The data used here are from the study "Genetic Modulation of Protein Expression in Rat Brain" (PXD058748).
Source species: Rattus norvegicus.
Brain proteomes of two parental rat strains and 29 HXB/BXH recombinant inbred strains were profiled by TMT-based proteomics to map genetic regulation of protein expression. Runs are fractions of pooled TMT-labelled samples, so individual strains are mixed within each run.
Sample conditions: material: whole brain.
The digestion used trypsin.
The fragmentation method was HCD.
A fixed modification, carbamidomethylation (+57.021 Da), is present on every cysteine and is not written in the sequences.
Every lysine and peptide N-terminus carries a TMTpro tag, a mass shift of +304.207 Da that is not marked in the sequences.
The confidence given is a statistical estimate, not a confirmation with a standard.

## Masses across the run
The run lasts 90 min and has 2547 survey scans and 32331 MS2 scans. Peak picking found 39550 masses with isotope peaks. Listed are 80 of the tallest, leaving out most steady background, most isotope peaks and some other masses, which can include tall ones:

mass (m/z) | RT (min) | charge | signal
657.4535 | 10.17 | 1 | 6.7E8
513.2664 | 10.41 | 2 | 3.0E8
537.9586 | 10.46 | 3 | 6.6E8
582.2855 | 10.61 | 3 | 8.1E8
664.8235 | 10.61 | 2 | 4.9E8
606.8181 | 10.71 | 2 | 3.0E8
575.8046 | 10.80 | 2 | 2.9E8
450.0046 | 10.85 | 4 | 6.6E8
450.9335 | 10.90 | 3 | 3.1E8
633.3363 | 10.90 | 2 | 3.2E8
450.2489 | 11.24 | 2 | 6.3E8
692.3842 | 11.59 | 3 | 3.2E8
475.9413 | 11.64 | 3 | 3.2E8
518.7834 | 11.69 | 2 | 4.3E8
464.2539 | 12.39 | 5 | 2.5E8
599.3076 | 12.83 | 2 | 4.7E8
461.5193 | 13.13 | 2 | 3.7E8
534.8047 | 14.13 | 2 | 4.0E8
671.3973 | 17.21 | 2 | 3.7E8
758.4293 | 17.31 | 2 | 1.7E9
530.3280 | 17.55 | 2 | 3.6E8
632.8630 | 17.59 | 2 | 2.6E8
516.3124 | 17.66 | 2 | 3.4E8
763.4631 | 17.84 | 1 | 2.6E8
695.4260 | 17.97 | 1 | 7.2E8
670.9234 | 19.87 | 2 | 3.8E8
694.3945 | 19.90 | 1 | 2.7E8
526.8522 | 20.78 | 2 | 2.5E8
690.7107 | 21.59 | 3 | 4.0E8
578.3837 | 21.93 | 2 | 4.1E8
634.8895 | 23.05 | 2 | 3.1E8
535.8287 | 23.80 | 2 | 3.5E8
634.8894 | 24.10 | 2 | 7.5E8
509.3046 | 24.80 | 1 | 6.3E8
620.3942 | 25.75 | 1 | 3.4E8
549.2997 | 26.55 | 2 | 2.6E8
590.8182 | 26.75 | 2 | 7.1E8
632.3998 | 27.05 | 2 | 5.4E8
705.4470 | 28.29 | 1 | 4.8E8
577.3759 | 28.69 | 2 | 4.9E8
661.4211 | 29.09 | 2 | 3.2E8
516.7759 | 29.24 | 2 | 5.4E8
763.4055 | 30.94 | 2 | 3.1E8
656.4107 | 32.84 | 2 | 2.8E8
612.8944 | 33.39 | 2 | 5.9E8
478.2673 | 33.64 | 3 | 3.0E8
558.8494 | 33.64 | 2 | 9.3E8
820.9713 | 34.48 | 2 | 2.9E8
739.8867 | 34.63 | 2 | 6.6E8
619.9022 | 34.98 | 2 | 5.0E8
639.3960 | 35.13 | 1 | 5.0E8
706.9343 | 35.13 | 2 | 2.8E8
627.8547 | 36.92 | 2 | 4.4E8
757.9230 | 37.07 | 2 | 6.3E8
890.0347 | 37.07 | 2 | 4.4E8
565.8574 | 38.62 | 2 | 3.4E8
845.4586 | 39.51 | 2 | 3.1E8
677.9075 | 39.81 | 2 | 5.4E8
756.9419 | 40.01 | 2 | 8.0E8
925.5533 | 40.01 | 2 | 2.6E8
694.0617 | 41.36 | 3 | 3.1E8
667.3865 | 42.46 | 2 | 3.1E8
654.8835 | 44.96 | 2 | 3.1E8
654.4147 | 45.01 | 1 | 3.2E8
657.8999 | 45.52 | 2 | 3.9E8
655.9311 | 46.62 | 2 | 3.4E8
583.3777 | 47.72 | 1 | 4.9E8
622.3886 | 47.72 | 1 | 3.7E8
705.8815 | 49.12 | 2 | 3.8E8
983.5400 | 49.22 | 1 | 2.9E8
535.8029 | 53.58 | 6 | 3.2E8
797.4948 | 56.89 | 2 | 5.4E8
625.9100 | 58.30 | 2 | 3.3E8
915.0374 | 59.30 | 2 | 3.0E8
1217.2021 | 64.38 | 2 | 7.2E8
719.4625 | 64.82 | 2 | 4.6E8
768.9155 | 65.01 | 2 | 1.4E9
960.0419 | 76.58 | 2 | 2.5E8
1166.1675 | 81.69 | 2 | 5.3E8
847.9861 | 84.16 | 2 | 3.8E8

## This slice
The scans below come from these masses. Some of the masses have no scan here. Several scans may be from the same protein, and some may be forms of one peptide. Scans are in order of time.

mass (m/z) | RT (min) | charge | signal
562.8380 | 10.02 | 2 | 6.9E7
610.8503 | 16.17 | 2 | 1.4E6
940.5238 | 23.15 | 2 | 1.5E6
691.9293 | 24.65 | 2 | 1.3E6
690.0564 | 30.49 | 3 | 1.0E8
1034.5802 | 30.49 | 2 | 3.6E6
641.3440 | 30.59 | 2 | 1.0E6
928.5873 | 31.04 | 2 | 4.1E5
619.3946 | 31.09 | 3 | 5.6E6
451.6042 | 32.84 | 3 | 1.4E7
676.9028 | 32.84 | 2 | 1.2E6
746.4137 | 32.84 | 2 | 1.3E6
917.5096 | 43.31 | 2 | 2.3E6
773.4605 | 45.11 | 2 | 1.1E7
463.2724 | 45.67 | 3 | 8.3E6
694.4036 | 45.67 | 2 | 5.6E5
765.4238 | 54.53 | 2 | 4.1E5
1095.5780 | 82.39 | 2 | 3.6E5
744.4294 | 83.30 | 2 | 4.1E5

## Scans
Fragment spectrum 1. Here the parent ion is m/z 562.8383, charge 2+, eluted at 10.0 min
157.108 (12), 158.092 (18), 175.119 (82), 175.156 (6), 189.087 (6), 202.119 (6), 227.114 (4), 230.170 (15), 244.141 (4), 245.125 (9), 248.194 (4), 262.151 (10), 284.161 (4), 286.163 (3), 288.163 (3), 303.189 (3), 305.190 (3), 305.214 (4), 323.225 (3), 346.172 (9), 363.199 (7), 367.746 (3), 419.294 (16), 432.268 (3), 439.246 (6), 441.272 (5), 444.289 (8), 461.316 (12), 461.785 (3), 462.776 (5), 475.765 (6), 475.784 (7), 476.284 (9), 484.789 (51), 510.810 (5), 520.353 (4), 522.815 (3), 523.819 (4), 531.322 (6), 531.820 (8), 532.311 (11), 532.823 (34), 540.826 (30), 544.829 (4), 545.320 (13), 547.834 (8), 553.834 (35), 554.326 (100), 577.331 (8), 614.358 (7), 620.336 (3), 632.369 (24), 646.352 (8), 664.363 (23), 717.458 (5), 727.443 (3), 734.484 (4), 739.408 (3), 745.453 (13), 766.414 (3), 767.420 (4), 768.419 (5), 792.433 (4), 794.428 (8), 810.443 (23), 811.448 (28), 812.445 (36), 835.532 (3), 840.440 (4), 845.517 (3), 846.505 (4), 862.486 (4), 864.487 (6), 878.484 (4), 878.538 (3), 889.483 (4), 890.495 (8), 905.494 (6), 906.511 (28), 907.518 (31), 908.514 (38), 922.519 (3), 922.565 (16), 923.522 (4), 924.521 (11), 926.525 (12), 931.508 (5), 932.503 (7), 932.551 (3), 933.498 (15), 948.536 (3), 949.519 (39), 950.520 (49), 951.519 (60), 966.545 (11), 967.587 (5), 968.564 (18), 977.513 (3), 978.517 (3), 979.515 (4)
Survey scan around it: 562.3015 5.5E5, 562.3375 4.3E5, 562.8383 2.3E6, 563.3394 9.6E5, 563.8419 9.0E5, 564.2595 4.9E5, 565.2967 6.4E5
Proposed peptide: RSTITSR
ID confidence: fairly high, 85%
Close rivals: RSTLTSR (very low, 10%)
Mass alone cannot separate the I and L versions.
Ions assigned, assuming the first: 175.119 = y1 | 262.151 = y2 | 363.199 = y3 | 476.284 = y4 | 577.331 = y5 | 664.363 = y6 | 461.316 = b1 | 432.268 = b5++ | 475.784 = b6++ | 157.108 = y1-H2O | 158.092 = y1-NH3 | 244.141 = y2-H2O | 245.125 = y2-NH3 | 346.172 = y3-NH3 | 646.352 = y6-H2O | 531.322 = b2-NH3 | 632.369 = b3-NH3 | 745.453 = b4-NH3 | 845.517 = b5-H2O | 846.505 = b5-NH3 | 932.551 = b6-H2O | 520.353 = a2 | 553.834 = parent-H2O++ | 554.326 = parent-NH3++ | 305.214 = whole tag

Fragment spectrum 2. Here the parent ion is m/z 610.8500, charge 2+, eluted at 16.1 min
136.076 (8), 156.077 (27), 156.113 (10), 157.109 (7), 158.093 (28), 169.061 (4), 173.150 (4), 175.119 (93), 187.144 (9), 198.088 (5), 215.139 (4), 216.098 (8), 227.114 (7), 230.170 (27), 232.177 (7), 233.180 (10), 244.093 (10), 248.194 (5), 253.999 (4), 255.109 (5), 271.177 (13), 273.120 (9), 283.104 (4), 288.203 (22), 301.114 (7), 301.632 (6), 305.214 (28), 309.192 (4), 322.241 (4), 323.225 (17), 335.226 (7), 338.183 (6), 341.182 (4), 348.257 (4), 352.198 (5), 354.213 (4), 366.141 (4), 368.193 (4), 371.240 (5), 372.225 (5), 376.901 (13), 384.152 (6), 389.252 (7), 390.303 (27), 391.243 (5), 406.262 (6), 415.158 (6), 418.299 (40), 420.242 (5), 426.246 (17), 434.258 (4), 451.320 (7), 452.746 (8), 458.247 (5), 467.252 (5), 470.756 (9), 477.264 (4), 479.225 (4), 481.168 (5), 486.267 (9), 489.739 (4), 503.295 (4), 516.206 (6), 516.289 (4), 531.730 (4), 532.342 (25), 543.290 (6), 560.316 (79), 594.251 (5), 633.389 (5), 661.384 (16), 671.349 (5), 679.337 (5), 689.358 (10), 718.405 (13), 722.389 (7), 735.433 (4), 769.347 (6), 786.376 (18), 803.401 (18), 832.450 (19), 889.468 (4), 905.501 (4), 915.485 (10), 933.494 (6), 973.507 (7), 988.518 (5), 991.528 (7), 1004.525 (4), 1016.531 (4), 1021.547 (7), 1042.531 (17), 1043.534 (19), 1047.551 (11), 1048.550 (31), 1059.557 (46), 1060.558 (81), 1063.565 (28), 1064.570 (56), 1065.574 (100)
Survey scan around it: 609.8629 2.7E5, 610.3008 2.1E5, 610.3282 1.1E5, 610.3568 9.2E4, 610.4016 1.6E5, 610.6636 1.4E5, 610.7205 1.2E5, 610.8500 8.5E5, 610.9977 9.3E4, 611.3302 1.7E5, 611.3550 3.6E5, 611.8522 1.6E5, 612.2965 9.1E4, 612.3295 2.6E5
Proposed peptide: INEGNTLR
ID confidence: high, 99%
Ions assigned: 175.119 = y1 | 288.203 = y2 | 389.252 = y3 | 503.295 = y4 | 560.316 = y5 | 689.358 = y6 | 803.401 = y7 | 418.299 = b1 | 532.342 = b2 | 661.384 = b3 | 718.405 = b4 | 832.450 = b5 | 933.494 = b6 | 157.109 = y1-H2O | 158.093 = y1-NH3 | 271.177 = y2-NH3 | 371.240 = y3-H2O | 372.225 = y3-NH3 | 486.267 = y4-NH3 | 543.290 = y5-NH3 | 671.349 = y6-H2O | 786.376 = y7-NH3 | 915.485 = b6-H2O | 390.303 = a1 | 633.389 = a3 | 905.501 = a6 | 255.109 = internal-GNT-H2O | 273.120 = internal-GNT | 283.104 = internal-NEG-H2O | 301.114 = internal-NEG | 415.158 = internal-NEGN | 305.214 = whole tag

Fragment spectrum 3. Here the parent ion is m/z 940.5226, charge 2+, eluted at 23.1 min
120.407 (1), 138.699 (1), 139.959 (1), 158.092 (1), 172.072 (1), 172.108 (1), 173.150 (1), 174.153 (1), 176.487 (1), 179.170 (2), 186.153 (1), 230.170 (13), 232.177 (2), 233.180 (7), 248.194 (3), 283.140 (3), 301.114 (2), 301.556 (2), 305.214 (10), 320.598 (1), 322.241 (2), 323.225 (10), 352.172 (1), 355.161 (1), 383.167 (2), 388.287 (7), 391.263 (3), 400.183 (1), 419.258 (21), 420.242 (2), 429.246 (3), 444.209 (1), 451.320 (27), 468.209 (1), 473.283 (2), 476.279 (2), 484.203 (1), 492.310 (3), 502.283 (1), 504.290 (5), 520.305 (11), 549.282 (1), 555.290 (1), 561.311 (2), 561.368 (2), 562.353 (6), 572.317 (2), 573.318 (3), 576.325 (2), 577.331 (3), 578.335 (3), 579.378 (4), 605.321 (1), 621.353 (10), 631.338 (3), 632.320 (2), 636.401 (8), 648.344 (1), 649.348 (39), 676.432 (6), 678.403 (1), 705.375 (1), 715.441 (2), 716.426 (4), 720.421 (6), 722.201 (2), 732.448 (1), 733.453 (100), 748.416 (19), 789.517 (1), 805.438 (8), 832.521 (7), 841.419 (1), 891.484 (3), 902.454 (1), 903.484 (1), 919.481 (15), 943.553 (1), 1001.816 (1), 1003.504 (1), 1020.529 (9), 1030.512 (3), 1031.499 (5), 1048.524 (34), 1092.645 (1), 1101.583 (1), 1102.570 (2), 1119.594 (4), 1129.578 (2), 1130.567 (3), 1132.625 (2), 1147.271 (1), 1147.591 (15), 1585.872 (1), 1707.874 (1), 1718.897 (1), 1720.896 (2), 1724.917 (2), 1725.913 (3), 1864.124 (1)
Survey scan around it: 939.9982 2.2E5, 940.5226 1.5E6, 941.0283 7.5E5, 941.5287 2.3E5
Proposed peptide: NTEVGNEVPGQK
ID confidence: high, 99%
Ions assigned: 451.320 = y1 | 579.378 = y2 | 636.401 = y3 | 733.453 = y4 | 832.521 = y5 | 1132.625 = y8 | 419.258 = b1 | 520.305 = b2 | 649.348 = b3 | 748.416 = b4 | 805.438 = b5 | 919.481 = b6 | 1048.524 = b7 | 1147.591 = b8 | 561.368 = y2-H2O | 562.353 = y2-NH3 | 715.441 = y4-H2O | 716.426 = y4-NH3 | 943.553 = y6-H2O | 631.338 = b3-H2O | 632.320 = b3-NH3 | 902.454 = b6-NH3 | 1030.512 = b7-H2O | 1031.499 = b7-NH3 | 1129.578 = b8-H2O | 1130.567 = b8-NH3 | 391.263 = a1 | 492.310 = a2 | 621.353 = a3 | 720.421 = a4 | 891.484 = a6 | 1020.529 = a7 | 1119.594 = a8 | 172.072 = internal-GN | 283.140 = internal-PGQ | 301.114 = internal-GNE | 400.183 = internal-EVGN | 305.214 = whole tag

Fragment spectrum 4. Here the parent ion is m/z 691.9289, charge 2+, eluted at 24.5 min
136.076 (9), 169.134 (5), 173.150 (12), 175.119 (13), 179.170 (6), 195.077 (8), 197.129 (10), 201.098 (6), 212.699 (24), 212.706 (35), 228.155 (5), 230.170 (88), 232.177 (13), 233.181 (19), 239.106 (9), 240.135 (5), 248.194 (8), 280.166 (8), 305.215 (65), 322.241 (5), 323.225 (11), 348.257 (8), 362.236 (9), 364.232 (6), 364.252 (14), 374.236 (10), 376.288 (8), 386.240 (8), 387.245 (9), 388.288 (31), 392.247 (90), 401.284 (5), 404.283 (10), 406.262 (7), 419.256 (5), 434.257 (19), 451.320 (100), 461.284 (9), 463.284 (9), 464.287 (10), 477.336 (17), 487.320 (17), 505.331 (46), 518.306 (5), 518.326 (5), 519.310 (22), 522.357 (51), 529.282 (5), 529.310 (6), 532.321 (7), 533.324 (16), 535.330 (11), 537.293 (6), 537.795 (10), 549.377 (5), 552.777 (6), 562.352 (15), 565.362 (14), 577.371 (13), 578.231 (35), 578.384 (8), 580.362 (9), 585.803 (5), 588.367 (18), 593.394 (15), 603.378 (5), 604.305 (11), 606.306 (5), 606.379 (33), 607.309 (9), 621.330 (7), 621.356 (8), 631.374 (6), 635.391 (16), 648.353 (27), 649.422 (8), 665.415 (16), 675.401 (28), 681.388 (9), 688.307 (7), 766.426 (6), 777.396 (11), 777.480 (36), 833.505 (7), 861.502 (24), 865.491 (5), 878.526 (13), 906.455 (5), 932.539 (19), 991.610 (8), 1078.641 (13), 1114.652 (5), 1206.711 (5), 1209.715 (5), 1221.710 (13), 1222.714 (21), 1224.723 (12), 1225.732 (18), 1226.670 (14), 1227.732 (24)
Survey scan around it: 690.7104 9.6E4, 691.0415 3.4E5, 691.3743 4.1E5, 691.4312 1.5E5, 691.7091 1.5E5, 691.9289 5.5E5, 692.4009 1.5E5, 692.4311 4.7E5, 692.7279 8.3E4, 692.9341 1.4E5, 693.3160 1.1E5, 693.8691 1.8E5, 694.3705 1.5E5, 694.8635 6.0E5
Proposed peptide: SLTSPAAK
ID confidence: fairly high, 95%
Ions assigned: 451.320 = y1 | 522.357 = y2 | 593.394 = y3 | 777.480 = y5 | 878.526 = y6 | 991.610 = y7 | 392.247 = b1 | 505.331 = b2 | 606.379 = b3 | 861.502 = b6 | 932.539 = b7 | 487.320 = b2-H2O | 588.367 = b3-H2O | 675.401 = b4-H2O | 364.252 = a1 | 477.336 = a2 | 578.384 = a3 | 833.505 = a6 | 240.135 = internal-PAA | 305.215 = whole tag

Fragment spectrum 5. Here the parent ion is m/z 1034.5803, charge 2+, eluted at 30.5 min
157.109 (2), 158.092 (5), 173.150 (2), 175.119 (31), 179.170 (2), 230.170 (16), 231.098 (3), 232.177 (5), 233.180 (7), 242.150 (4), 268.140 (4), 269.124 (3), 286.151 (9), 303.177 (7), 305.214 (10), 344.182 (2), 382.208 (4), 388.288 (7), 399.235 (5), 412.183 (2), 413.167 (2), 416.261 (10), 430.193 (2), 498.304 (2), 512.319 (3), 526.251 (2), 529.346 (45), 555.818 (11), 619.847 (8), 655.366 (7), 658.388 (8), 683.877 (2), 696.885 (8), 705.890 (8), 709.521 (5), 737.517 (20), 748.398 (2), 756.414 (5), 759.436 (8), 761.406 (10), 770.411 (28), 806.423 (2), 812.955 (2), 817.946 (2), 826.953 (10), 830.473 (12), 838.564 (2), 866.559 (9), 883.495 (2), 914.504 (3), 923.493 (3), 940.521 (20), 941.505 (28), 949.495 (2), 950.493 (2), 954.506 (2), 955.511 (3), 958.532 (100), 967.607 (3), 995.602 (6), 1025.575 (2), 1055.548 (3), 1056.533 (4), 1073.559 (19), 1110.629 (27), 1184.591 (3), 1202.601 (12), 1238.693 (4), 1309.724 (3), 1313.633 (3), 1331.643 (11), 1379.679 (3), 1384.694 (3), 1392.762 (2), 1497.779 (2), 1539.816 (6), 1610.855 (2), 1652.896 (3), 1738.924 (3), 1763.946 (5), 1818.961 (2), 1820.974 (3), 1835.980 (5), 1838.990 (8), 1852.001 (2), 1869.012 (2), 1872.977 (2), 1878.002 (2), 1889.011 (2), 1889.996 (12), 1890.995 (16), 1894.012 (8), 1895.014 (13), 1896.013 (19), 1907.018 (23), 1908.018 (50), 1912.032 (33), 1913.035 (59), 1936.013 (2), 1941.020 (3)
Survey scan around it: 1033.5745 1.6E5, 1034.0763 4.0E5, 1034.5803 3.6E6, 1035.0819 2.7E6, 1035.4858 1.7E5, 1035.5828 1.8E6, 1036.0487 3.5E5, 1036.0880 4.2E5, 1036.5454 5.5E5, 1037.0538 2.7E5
Proposed peptide: KEEDQATEILQR
ID confidence: high, 99%
Ions assigned: 175.119 = y1 | 303.177 = y2 | 416.261 = y3 | 529.346 = y4 | 658.388 = y5 | 759.436 = y6 | 830.473 = y7 | 958.532 = y8 | 1073.559 = y9 | 1202.601 = y10 | 1331.643 = y11 | 737.517 = b1 | 866.559 = b2 | 995.602 = b3 | 1110.629 = b4 | 1238.693 = b5 | 1309.724 = b6 | 655.366 = b6++ | 705.890 = b7++ | 1539.816 = b8 | 770.411 = b8++ | 1652.896 = b9 | 826.953 = b9++ | 883.495 = b10++ | 157.109 = y1-H2O | 158.092 = y1-NH3 | 286.151 = y2-NH3 | 399.235 = y3-NH3 | 512.319 = y4-NH3 | 940.521 = y8-H2O | 941.505 = y8-NH3 | 1055.548 = y9-H2O | 1056.533 = y9-NH3 | 1184.591 = y10-H2O | 1313.633 = y11-H2O | 1392.762 = b7-H2O | 696.885 = b7-H2O++ | 761.406 = b8-H2O++ | 817.946 = b9-H2O++ | 709.521 = a1 | 838.564 = a2 | 967.607 = a3 | 1025.575 = parent-H2O++ | 231.098 = internal-TE | 242.150 = internal-LQ | 344.182 = internal-TEI | 430.193 = internal-QATE | 305.214 = whole tag

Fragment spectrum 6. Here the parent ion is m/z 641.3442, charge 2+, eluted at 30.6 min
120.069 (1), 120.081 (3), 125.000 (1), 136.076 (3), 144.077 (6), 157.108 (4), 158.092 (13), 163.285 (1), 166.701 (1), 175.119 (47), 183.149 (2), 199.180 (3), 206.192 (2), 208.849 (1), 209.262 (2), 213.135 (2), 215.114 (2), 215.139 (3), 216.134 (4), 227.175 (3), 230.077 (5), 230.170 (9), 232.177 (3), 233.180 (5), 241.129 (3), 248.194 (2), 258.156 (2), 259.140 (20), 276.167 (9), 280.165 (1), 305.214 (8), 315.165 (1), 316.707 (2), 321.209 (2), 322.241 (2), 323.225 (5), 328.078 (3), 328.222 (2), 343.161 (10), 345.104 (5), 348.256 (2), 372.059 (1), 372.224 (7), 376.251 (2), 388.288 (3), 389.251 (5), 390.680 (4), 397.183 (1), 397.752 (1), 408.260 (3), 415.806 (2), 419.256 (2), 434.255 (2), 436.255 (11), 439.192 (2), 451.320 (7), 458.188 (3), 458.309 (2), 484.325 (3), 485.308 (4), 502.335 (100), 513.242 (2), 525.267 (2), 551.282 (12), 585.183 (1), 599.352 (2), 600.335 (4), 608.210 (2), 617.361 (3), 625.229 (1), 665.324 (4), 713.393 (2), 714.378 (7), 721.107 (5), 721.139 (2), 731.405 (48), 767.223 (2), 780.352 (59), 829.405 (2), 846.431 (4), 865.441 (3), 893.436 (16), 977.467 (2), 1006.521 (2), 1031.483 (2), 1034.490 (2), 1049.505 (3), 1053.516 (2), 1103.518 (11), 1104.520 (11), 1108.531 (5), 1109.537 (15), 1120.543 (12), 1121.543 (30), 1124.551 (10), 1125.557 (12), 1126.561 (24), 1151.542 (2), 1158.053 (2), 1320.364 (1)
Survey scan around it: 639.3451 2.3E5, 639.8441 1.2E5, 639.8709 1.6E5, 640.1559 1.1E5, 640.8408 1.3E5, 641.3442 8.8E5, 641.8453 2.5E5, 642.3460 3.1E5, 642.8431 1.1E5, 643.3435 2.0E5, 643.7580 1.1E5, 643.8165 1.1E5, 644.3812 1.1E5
Proposed peptide: MDNDLITR
ID confidence: high, 99%
Ions assigned: 175.119 = y1 | 276.167 = y2 | 389.251 = y3 | 502.335 = y4 | 617.361 = y5 | 731.405 = y6 | 846.431 = y7 | 436.255 = b1 | 551.282 = b2 | 665.324 = b3 | 780.352 = b4 | 893.436 = b5 | 1006.521 = b6 | 157.108 = y1-H2O | 158.092 = y1-NH3 | 258.156 = y2-H2O | 259.140 = y2-NH3 | 372.224 = y3-NH3 | 484.325 = y4-H2O | 485.308 = y4-NH3 | 599.352 = y5-H2O | 600.335 = y5-NH3 | 713.393 = y6-H2O | 714.378 = y6-NH3 | 829.405 = y7-NH3 | 408.260 = a1 | 865.441 = a5 | 199.180 = internal-LI-CO | 215.139 = internal-IT | 227.175 = internal-LI | 230.077 = internal-DN | 328.222 = internal-LIT | 343.161 = internal-NDL | 345.104 = internal-DND | 458.188 = internal-DNDL | 305.214 = whole tag

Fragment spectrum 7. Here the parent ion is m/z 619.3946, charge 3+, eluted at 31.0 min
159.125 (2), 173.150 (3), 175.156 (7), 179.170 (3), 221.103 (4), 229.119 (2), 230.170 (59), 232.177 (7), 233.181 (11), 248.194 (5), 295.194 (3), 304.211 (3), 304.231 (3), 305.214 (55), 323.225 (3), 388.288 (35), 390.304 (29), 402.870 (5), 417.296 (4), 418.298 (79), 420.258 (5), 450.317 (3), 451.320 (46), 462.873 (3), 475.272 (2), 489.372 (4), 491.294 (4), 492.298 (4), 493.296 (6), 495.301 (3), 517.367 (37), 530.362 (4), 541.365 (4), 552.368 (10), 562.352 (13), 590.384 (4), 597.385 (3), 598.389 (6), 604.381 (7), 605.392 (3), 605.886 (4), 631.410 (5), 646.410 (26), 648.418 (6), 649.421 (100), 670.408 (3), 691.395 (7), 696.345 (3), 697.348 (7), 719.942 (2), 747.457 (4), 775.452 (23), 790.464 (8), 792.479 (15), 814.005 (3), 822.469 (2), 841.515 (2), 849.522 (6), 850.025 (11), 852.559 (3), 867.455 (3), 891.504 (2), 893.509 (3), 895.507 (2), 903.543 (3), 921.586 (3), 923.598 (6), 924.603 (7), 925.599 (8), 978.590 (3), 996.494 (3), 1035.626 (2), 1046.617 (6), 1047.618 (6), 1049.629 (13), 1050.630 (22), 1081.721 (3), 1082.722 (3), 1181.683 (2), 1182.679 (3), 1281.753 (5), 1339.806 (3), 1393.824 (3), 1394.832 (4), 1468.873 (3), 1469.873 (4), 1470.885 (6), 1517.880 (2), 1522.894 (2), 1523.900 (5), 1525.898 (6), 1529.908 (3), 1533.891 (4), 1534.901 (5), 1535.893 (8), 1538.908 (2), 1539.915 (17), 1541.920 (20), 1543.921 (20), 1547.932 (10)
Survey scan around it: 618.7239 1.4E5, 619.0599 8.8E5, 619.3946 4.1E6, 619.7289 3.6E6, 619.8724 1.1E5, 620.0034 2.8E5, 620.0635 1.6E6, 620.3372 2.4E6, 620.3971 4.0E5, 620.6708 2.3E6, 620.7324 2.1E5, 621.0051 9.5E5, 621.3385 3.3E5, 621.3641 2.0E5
Proposed peptide: LVEEKPTK
ID confidence: high, 99%
Ions assigned: 451.320 = y1 | 552.368 = y2 | 649.421 = y3 | 1081.721 = y4 | 541.365 = y4++ | 605.886 = y5++ | 1339.806 = y6 | 670.408 = y6++ | 719.942 = y7++ | 418.298 = b1 | 517.367 = b2 | 646.410 = b3 | 775.452 = b4 | 604.381 = b5++ | 631.410 = y3-H2O | 390.304 = a1 | 489.372 = a2 | 747.457 = a4 | 691.395 = internal-EEK | 790.464 = internal-VEEK | 305.214 = whole tag | 1082.722 = y4 iso1

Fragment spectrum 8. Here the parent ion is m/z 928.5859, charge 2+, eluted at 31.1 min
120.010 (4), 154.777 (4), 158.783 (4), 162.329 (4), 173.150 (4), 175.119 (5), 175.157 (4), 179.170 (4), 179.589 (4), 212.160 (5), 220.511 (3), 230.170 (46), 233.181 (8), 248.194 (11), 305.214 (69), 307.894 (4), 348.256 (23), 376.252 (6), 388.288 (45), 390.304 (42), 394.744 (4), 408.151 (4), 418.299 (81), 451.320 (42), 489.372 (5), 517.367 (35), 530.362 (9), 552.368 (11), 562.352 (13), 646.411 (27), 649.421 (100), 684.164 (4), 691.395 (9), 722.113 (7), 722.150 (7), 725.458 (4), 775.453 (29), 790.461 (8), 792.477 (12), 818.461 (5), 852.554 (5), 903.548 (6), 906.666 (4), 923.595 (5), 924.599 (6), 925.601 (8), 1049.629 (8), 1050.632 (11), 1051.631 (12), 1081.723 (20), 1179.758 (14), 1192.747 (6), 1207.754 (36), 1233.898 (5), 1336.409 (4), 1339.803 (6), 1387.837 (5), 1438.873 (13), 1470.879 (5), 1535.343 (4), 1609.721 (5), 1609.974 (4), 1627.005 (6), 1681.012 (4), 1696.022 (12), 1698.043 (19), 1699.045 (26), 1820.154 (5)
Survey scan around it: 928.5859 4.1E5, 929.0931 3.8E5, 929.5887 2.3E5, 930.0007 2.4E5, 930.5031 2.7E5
Same neutral mass as scan 7, in a different charge state and at about the same time. Shared peaks include scan 7's b2, b3, b4, y1, y2, y3, y4 and y6.
Proposed peptide: LVEEKPTK
ID confidence: high, 99%
Ions assigned: 451.320 = y1 | 552.368 = y2 | 649.421 = y3 | 1081.723 = y4 | 1339.803 = y6 | 1438.873 = y7 | 418.299 = b1 | 517.367 = b2 | 646.411 = b3 | 775.453 = b4 | 1207.754 = b5 | 1192.747 = y5-H2O | 1387.837 = b7-H2O | 390.304 = a1 | 489.372 = a2 | 1179.758 = a5 | 530.362 = internal-KP | 562.352 = internal-EK | 691.395 = internal-EEK | 790.461 = internal-VEEK | 305.214 = whole tag

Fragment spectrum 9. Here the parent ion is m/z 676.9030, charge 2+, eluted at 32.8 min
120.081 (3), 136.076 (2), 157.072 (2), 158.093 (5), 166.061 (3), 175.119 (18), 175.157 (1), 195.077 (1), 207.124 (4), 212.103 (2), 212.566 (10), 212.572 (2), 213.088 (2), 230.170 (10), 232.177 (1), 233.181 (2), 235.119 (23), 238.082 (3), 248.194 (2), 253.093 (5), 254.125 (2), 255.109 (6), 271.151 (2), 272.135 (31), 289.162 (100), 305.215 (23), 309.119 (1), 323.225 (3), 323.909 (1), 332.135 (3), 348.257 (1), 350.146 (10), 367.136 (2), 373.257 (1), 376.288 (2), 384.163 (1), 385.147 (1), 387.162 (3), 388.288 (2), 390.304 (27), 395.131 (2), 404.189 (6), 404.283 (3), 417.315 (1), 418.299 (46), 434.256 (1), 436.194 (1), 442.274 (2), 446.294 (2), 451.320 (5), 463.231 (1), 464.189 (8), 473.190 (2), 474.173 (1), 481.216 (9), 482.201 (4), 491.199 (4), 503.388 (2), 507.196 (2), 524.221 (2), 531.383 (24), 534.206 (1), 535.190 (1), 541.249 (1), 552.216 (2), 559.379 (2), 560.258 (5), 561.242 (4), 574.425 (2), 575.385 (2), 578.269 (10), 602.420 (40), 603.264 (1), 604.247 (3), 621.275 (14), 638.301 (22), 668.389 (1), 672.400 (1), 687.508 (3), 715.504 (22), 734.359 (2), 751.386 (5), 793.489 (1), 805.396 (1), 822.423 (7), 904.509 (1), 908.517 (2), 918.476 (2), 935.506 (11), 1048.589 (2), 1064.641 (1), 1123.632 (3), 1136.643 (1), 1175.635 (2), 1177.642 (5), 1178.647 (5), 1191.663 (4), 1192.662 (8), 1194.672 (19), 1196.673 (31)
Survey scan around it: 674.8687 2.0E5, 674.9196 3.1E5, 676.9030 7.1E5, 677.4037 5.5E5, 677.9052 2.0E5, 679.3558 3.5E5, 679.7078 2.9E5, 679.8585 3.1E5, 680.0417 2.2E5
Proposed peptide: IIALPHDNR
ID confidence: high, 99%
Ions assigned: 175.119 = y1 | 289.162 = y2 | 404.189 = y3 | 541.249 = y4 | 638.301 = y5 | 751.386 = y6 | 822.423 = y7 | 935.506 = y8 | 418.299 = b1 | 531.383 = b2 | 602.420 = b3 | 715.504 = b4 | 1064.641 = b7 | 158.093 = y1-NH3 | 271.151 = y2-H2O | 272.135 = y2-NH3 | 387.162 = y3-NH3 | 524.221 = y4-NH3 | 621.275 = y5-NH3 | 734.359 = y6-NH3 | 805.396 = y7-NH3 | 918.476 = y8-NH3 | 390.304 = a1 | 503.388 = a2 | 574.425 = a3 | 687.508 = a4 | 668.389 = parent-NH3++ | 207.124 = internal-PH-CO | 235.119 = internal-PH | 253.093 = internal-HD | 350.146 = internal-PHD | 367.136 = internal-HDN | 463.231 = internal-LPHD | 464.189 = internal-PHDN | 305.215 = whole tag

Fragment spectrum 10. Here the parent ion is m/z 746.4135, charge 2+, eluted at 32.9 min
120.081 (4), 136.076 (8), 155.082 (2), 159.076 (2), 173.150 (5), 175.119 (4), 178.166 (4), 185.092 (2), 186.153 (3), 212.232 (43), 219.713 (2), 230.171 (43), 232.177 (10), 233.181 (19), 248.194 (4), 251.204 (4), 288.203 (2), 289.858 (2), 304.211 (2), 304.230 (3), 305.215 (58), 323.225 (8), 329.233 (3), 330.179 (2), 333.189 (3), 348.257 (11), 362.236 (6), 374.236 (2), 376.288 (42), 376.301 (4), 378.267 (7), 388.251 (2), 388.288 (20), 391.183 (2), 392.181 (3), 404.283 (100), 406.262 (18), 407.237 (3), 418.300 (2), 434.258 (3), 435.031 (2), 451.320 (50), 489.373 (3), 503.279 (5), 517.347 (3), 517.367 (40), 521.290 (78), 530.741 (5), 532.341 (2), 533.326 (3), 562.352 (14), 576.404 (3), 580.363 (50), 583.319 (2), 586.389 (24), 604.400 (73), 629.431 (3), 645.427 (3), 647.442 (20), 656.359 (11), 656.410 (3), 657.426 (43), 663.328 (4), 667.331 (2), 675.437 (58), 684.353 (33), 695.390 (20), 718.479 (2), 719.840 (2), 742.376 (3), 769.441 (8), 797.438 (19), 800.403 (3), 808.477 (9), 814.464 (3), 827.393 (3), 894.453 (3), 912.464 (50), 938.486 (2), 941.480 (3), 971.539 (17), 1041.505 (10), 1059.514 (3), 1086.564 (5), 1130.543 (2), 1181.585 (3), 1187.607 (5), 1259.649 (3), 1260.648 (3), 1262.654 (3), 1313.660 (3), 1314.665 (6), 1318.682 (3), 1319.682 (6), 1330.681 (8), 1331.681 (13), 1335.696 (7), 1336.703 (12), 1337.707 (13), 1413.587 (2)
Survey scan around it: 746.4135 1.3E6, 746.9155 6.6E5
Proposed peptide: ESYIDEK
ID confidence: very low, 20%
Close rivals: ESIYDEK (very low, 5%); anything else (medium, 75%)
These differ by one swap of neighbours.
Ions assigned, assuming the first: 451.320 = y1 | 580.363 = y2 | 695.390 = y3 | 808.477 = y4 | 971.539 = y5 | 434.258 = b1 | 521.290 = b2 | 684.353 = b3 | 797.438 = b4 | 912.464 = b5 | 1041.505 = b6 | 562.352 = y2-H2O | 503.279 = b2-H2O | 894.453 = b5-H2O | 406.262 = a1 | 656.359 = a3 | 769.441 = a4 | 392.181 = internal-YID | 136.076 = imm Y | 305.215 = whole tag

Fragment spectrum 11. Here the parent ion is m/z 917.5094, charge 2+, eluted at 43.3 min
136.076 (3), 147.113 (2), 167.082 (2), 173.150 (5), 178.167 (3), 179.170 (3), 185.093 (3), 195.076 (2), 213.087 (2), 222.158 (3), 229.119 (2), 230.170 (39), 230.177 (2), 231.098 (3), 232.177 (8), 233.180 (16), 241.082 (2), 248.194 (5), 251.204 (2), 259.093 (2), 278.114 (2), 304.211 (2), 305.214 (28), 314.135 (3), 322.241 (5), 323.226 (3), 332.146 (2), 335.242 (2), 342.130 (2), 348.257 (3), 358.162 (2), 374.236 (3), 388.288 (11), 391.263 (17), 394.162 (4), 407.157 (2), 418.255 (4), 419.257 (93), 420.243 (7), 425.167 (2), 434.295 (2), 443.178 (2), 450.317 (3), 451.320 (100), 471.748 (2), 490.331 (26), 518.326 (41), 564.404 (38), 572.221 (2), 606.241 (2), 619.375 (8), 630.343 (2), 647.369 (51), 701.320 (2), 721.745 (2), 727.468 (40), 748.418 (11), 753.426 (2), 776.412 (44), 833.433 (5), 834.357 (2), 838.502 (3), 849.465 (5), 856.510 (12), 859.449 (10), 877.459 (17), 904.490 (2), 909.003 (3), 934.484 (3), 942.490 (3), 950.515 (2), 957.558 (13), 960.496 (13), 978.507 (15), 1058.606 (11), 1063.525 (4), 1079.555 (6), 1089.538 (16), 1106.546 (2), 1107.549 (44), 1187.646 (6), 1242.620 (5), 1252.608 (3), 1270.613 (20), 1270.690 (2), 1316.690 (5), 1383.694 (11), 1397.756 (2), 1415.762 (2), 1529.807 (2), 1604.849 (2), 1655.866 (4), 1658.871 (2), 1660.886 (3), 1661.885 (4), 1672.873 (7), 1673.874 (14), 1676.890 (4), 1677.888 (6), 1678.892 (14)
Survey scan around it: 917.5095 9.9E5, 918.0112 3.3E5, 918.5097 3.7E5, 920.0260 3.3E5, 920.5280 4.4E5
Proposed peptide: NVEETTEYLK
ID confidence: high, 99%
Ions assigned: 451.320 = y1 | 564.404 = y2 | 727.468 = y3 | 856.510 = y4 | 957.558 = y5 | 1058.606 = y6 | 1187.646 = y7 | 1316.690 = y8 | 1415.762 = y9 | 419.257 = b1 | 518.326 = b2 | 647.369 = b3 | 776.412 = b4 | 877.459 = b5 | 978.507 = b6 | 1107.549 = b7 | 1270.613 = b8 | 1383.694 = b9 | 434.295 = y1-NH3 | 838.502 = y4-H2O | 1397.756 = y9-H2O | 630.343 = b3-NH3 | 859.449 = b5-H2O | 960.496 = b6-H2O | 1089.538 = b7-H2O | 1252.608 = b8-H2O | 391.263 = a1 | 490.331 = a2 | 619.375 = a3 | 748.418 = a4 | 849.465 = a5 | 950.515 = a6 | 1079.555 = a7 | 1242.620 = a8 | 909.003 = parent-NH3++ | 213.087 = internal-ET-H2O | 229.119 = internal-VE | 231.098 = internal-ET | 241.082 = internal-EE-H2O | 259.093 = internal-EE | 314.135 = internal-ETT-H2O | 332.146 = internal-ETT | 358.162 = internal-VEE | 394.162 = internal-TEY | 136.076 = imm Y | 305.214 = whole tag

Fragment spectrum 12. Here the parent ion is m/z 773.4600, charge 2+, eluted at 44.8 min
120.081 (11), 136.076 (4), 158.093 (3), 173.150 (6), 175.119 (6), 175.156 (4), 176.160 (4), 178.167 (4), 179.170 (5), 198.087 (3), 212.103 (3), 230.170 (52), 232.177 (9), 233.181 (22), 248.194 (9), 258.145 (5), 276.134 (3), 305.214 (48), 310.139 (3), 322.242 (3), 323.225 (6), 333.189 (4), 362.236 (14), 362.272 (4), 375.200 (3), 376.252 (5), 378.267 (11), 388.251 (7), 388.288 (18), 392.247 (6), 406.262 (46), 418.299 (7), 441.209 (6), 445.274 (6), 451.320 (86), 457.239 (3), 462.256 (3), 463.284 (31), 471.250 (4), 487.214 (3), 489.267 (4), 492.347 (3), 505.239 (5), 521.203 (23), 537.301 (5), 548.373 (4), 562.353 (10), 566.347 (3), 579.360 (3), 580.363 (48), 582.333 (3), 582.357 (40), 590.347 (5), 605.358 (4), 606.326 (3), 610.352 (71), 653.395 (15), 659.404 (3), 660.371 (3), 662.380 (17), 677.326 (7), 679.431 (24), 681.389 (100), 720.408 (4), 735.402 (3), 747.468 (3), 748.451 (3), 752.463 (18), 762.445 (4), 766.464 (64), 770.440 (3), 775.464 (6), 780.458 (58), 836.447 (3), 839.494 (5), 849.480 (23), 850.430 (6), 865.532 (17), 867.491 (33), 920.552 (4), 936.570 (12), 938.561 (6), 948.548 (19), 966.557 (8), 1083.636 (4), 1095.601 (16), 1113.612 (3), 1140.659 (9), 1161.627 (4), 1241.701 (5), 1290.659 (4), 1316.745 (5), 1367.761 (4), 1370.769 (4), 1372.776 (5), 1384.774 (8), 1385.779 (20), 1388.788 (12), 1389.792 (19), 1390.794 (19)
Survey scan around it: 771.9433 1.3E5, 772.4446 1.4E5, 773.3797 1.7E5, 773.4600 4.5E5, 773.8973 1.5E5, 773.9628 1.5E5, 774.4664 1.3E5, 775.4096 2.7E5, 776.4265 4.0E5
Proposed peptide: TGFAVSVEK
ID confidence: high, 99%
Ions assigned: 451.320 = y1 | 580.363 = y2 | 679.431 = y3 | 766.464 = y4 | 865.532 = y5 | 936.570 = y6 | 1083.636 = y7 | 1140.659 = y8 | 406.262 = b1 | 463.284 = b2 | 610.352 = b3 | 681.389 = b4 | 780.458 = b5 | 867.491 = b6 | 966.557 = b7 | 1095.601 = b8 | 562.353 = y2-H2O | 748.451 = y4-H2O | 445.274 = b2-H2O | 762.445 = b5-H2O | 849.480 = b6-H2O | 948.548 = b7-H2O | 378.267 = a1 | 582.357 = a3 | 653.395 = a4 | 752.463 = a5 | 839.494 = a6 | 938.561 = a7 | 258.145 = internal-AVS | 276.134 = internal-GFA | 375.200 = internal-GFAV | 120.081 = imm F | 305.214 = whole tag

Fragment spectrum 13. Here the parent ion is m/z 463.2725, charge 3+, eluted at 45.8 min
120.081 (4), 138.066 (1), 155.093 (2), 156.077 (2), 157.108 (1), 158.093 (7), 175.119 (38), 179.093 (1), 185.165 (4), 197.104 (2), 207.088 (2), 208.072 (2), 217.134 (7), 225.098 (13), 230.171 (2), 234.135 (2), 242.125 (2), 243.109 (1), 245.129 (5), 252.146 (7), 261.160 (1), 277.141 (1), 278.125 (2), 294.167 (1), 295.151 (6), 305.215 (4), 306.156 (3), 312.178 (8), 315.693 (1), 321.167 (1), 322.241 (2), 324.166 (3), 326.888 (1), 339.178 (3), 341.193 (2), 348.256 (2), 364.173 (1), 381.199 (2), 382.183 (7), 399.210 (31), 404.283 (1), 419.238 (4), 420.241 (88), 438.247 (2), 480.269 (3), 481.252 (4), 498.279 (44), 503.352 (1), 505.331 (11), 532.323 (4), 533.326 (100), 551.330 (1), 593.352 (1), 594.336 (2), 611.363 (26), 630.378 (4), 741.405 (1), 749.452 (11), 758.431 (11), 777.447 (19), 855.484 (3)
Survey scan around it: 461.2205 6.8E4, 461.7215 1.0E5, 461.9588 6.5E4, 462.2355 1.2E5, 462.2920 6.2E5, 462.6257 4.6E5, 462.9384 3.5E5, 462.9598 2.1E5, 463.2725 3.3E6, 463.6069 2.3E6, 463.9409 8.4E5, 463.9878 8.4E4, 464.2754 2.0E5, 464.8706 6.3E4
Proposed peptide: DLPFIVSHR
ID confidence: high, 99%
Ions assigned: 175.119 = y1 | 312.178 = y2 | 399.210 = y3 | 498.279 = y4 | 611.363 = y5 | 758.431 = y6 | 855.484 = y7 | 420.241 = b1 | 533.326 = b2 | 630.378 = b3 | 777.447 = b4 | 157.108 = y1-H2O | 158.093 = y1-NH3 | 294.167 = y2-H2O | 295.151 = y2-NH3 | 381.199 = y3-H2O | 382.183 = y3-NH3 | 480.269 = y4-H2O | 481.252 = y4-NH3 | 593.352 = y5-H2O | 594.336 = y5-NH3 | 741.405 = y6-NH3 | 419.238 = y7-H2O++ | 505.331 = a2 | 749.452 = a4 | 197.104 = internal-SH-CO | 207.088 = internal-SH-H2O | 217.134 = internal-PF-CO | 225.098 = internal-SH | 245.129 = internal-PF | 261.160 = internal-FI | 306.156 = internal-VSH-H2O | 324.166 = internal-VSH | 120.081 = imm F | 305.215 = whole tag

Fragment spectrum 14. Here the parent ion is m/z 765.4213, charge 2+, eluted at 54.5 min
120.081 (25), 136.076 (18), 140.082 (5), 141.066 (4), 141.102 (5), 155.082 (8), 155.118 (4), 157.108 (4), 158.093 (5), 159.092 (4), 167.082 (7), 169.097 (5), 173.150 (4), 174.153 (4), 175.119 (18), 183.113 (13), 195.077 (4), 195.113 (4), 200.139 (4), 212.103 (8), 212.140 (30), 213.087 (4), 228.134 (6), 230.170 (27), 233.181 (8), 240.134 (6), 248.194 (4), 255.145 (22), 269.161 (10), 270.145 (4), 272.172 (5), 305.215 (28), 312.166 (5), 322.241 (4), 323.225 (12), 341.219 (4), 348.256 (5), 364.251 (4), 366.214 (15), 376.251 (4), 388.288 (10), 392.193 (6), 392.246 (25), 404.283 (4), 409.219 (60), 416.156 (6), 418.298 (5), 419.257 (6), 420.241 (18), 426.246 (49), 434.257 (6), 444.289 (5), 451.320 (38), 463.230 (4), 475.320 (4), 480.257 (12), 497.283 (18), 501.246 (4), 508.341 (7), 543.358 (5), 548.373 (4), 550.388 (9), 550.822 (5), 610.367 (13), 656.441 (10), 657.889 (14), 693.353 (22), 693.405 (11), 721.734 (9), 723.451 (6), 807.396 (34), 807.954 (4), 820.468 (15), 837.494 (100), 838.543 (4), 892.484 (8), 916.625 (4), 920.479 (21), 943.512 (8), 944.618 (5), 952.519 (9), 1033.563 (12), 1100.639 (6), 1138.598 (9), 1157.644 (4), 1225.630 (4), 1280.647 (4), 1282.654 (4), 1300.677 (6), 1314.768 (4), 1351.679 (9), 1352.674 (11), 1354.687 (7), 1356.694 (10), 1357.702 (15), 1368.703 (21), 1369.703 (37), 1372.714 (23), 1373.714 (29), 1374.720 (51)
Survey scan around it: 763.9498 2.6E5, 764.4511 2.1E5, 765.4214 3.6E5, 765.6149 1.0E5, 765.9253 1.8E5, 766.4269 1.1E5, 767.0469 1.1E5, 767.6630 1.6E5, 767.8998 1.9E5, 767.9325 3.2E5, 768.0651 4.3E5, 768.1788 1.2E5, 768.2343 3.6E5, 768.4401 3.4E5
Proposed peptide: SWDNILAPGPR
ID confidence: high, 99%
Ions assigned: 175.119 = y1 | 272.172 = y2 | 426.246 = y4 | 497.283 = y5 | 610.367 = y6 | 723.451 = y7 | 837.494 = y8 | 952.519 = y9 | 1138.598 = y10 | 392.246 = b1 | 693.353 = b3 | 807.396 = b4 | 920.479 = b5 | 1033.563 = b6 | 157.108 = y1-H2O | 158.093 = y1-NH3 | 255.145 = y2-NH3 | 312.166 = y3-NH3 | 409.219 = y4-NH3 | 480.257 = y5-NH3 | 820.468 = y8-NH3 | 364.251 = a1 | 892.484 = a5 | 341.219 = internal-NIL | 416.156 = internal-WDN | 159.092 = imm W | 305.215 = whole tag

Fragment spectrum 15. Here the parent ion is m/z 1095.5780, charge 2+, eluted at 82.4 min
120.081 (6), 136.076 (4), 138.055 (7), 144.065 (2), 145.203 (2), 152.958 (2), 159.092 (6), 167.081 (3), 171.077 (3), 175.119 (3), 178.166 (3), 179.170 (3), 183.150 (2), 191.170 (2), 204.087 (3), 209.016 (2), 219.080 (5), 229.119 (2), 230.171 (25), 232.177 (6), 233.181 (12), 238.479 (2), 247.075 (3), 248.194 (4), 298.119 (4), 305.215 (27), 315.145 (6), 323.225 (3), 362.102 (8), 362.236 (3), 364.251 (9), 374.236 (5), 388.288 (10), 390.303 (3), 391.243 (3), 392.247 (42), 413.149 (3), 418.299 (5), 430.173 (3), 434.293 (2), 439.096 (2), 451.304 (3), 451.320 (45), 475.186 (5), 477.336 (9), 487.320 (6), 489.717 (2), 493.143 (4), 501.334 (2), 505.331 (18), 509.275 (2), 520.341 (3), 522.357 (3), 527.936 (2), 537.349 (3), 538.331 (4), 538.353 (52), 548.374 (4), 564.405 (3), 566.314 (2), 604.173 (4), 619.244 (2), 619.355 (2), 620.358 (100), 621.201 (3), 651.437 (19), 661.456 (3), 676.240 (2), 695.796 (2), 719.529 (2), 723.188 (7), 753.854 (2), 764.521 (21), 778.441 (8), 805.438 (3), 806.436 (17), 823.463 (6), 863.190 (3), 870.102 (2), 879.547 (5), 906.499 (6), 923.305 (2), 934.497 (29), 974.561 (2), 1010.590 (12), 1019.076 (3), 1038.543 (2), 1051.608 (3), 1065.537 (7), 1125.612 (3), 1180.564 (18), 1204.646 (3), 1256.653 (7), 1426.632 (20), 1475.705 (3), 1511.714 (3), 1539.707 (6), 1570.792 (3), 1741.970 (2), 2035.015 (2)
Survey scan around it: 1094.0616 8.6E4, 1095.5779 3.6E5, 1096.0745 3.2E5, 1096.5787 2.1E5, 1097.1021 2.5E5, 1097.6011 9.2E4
Proposed peptide: SLDWQMDMDLLSK
ID confidence: high, 99%
Ions assigned: 451.320 = y1 | 538.353 = y2 | 651.437 = y3 | 764.521 = y4 | 879.547 = y5 | 1010.590 = y6 | 1125.612 = y7 | 1256.653 = y8 | 1570.792 = y10 | 392.247 = b1 | 505.331 = b2 | 620.358 = b3 | 806.436 = b4 | 934.497 = b5 | 1065.537 = b6 | 1180.564 = b7 | 1426.632 = b9 | 1539.707 = b10 | 434.293 = y1-NH3 | 520.341 = y2-H2O | 487.320 = b2-H2O | 364.251 = a1 | 477.336 = a2 | 778.441 = a4 | 906.499 = a5 | 1511.714 = a10 | 219.080 = internal-MD-CO | 229.119 = internal-LD | 247.075 = internal-MD | 315.145 = internal-WQ | 362.102 = internal-DMD | 430.173 = internal-DWQ | 475.186 = internal-DMDL | 493.143 = internal-MDMD | 159.092 = imm W | 305.215 = whole tag

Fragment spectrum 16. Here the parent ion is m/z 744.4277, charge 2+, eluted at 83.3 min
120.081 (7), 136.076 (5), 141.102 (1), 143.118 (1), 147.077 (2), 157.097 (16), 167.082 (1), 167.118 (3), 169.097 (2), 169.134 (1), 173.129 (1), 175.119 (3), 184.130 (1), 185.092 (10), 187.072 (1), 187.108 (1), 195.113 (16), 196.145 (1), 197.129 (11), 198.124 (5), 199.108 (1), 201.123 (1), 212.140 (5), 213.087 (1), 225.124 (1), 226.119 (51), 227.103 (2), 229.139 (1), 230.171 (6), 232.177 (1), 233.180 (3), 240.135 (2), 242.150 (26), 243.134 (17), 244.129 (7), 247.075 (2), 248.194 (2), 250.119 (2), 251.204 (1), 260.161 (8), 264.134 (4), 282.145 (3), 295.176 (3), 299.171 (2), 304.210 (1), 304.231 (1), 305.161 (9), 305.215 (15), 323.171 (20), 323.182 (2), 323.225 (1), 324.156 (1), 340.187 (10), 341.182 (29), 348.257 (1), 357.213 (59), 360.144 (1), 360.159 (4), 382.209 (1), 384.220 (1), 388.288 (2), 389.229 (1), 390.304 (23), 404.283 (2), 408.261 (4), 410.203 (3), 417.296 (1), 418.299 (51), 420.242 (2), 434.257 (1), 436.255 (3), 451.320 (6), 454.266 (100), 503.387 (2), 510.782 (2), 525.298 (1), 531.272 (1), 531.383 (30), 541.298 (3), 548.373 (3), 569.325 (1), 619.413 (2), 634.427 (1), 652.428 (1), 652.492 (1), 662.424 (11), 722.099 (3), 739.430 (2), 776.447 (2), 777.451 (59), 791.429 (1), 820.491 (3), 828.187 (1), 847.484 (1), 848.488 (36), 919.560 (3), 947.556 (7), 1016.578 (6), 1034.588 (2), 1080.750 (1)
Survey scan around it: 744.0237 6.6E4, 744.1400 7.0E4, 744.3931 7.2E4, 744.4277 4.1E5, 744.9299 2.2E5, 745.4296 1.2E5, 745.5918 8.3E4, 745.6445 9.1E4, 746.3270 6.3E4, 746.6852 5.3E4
Proposed peptide: ILMDAVSPPQI
ID confidence: high, 99%
Ions assigned: 260.161 = y2 | 357.213 = y3 | 454.266 = y4 | 541.298 = y5 | 418.299 = b1 | 531.383 = b2 | 662.424 = b3 | 777.451 = b4 | 848.488 = b5 | 947.556 = b6 | 1034.588 = b7 | 242.150 = y2-H2O | 243.134 = y2-NH3 | 340.187 = y3-NH3 | 436.255 = y4-H2O | 1016.578 = b7-H2O | 390.304 = a1 | 503.387 = a2 | 634.427 = a3 | 820.491 = a5 | 919.560 = a6 | 157.097 = internal-SP-CO | 167.082 = internal-SP-H2O | 167.118 = internal-PP-CO | 169.097 = internal-VS-H2O | 185.092 = internal-SP | 187.072 = internal-DA | 187.108 = internal-VS | 195.113 = internal-PP | 198.124 = internal-PQ-CO | 226.119 = internal-PQ | 247.075 = internal-MD | 264.134 = internal-SPP-H2O | 282.145 = internal-SPP | 323.171 = internal-PPQ | 360.159 = internal-LMD | 410.203 = internal-SPPQ | 305.215 = whole tag

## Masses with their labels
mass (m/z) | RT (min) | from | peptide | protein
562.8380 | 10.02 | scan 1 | RSTITSR | Histone H2B type 1 (Q00715) (or a close relative)
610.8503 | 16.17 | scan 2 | INEGNTLR | Ptprj
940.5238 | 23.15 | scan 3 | NTEVGNEVPGQK | Ptprj
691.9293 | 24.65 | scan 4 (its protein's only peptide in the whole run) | SLTSPAAK | Aspscr1 (rests on one peptide)
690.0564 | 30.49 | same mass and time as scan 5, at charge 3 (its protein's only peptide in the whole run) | KEEDQATEILQR | Slc2a3 (rests on one peptide)
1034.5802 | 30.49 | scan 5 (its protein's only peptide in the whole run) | KEEDQATEILQR | Slc2a3 (rests on one peptide)
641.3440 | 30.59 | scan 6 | MDNDLITR | Psmd6
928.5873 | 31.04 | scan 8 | LVEEKPTK | Tpp2
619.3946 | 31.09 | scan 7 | LVEEKPTK | Tpp2
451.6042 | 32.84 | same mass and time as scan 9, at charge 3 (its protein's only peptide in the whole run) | IIALPHDNR | Wdr37 (rests on one peptide)
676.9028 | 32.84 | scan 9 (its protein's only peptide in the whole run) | IIALPHDNR | Wdr37 (rests on one peptide)
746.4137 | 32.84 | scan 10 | ESYIDEK (only a guess) | -
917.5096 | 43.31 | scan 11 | NVEETTEYLK | Utrn
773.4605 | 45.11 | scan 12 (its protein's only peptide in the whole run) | TGFAVSVEK | Pcm1 (rests on one peptide)
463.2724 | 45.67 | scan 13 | DLPFIVSHR | Tpp2
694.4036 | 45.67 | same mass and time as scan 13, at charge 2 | DLPFIVSHR | Tpp2
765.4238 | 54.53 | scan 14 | SWDNILAPGPR | Ajm1
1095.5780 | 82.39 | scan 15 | SLDWQMDMDLLSK | Psmd6
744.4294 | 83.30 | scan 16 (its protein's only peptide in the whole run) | ILMDAVSPPQI | Irgm (rests on one peptide)

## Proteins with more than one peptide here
- Scans 2 and 3: 2 peptides of protein-tyrosine-phosphatase (Ptprj, A0A0G2JXZ9). These scans cover residues 183-190 and 718-729 of its 1353 residues.
- Scans 6 and 15: 2 peptides of 26S proteasome non-ATPase regulatory subunit 6 (Psmd6, Q6PCT9). These scans cover residues 60-72 and 152-159 of its 389 residues.
- Scans 7, 8 and 13: 2 peptides of Tripeptidyl-peptidase 2 (Tpp2, Q64560). These scans cover residues 905-913 and 1205-1212 of its 1249 residues.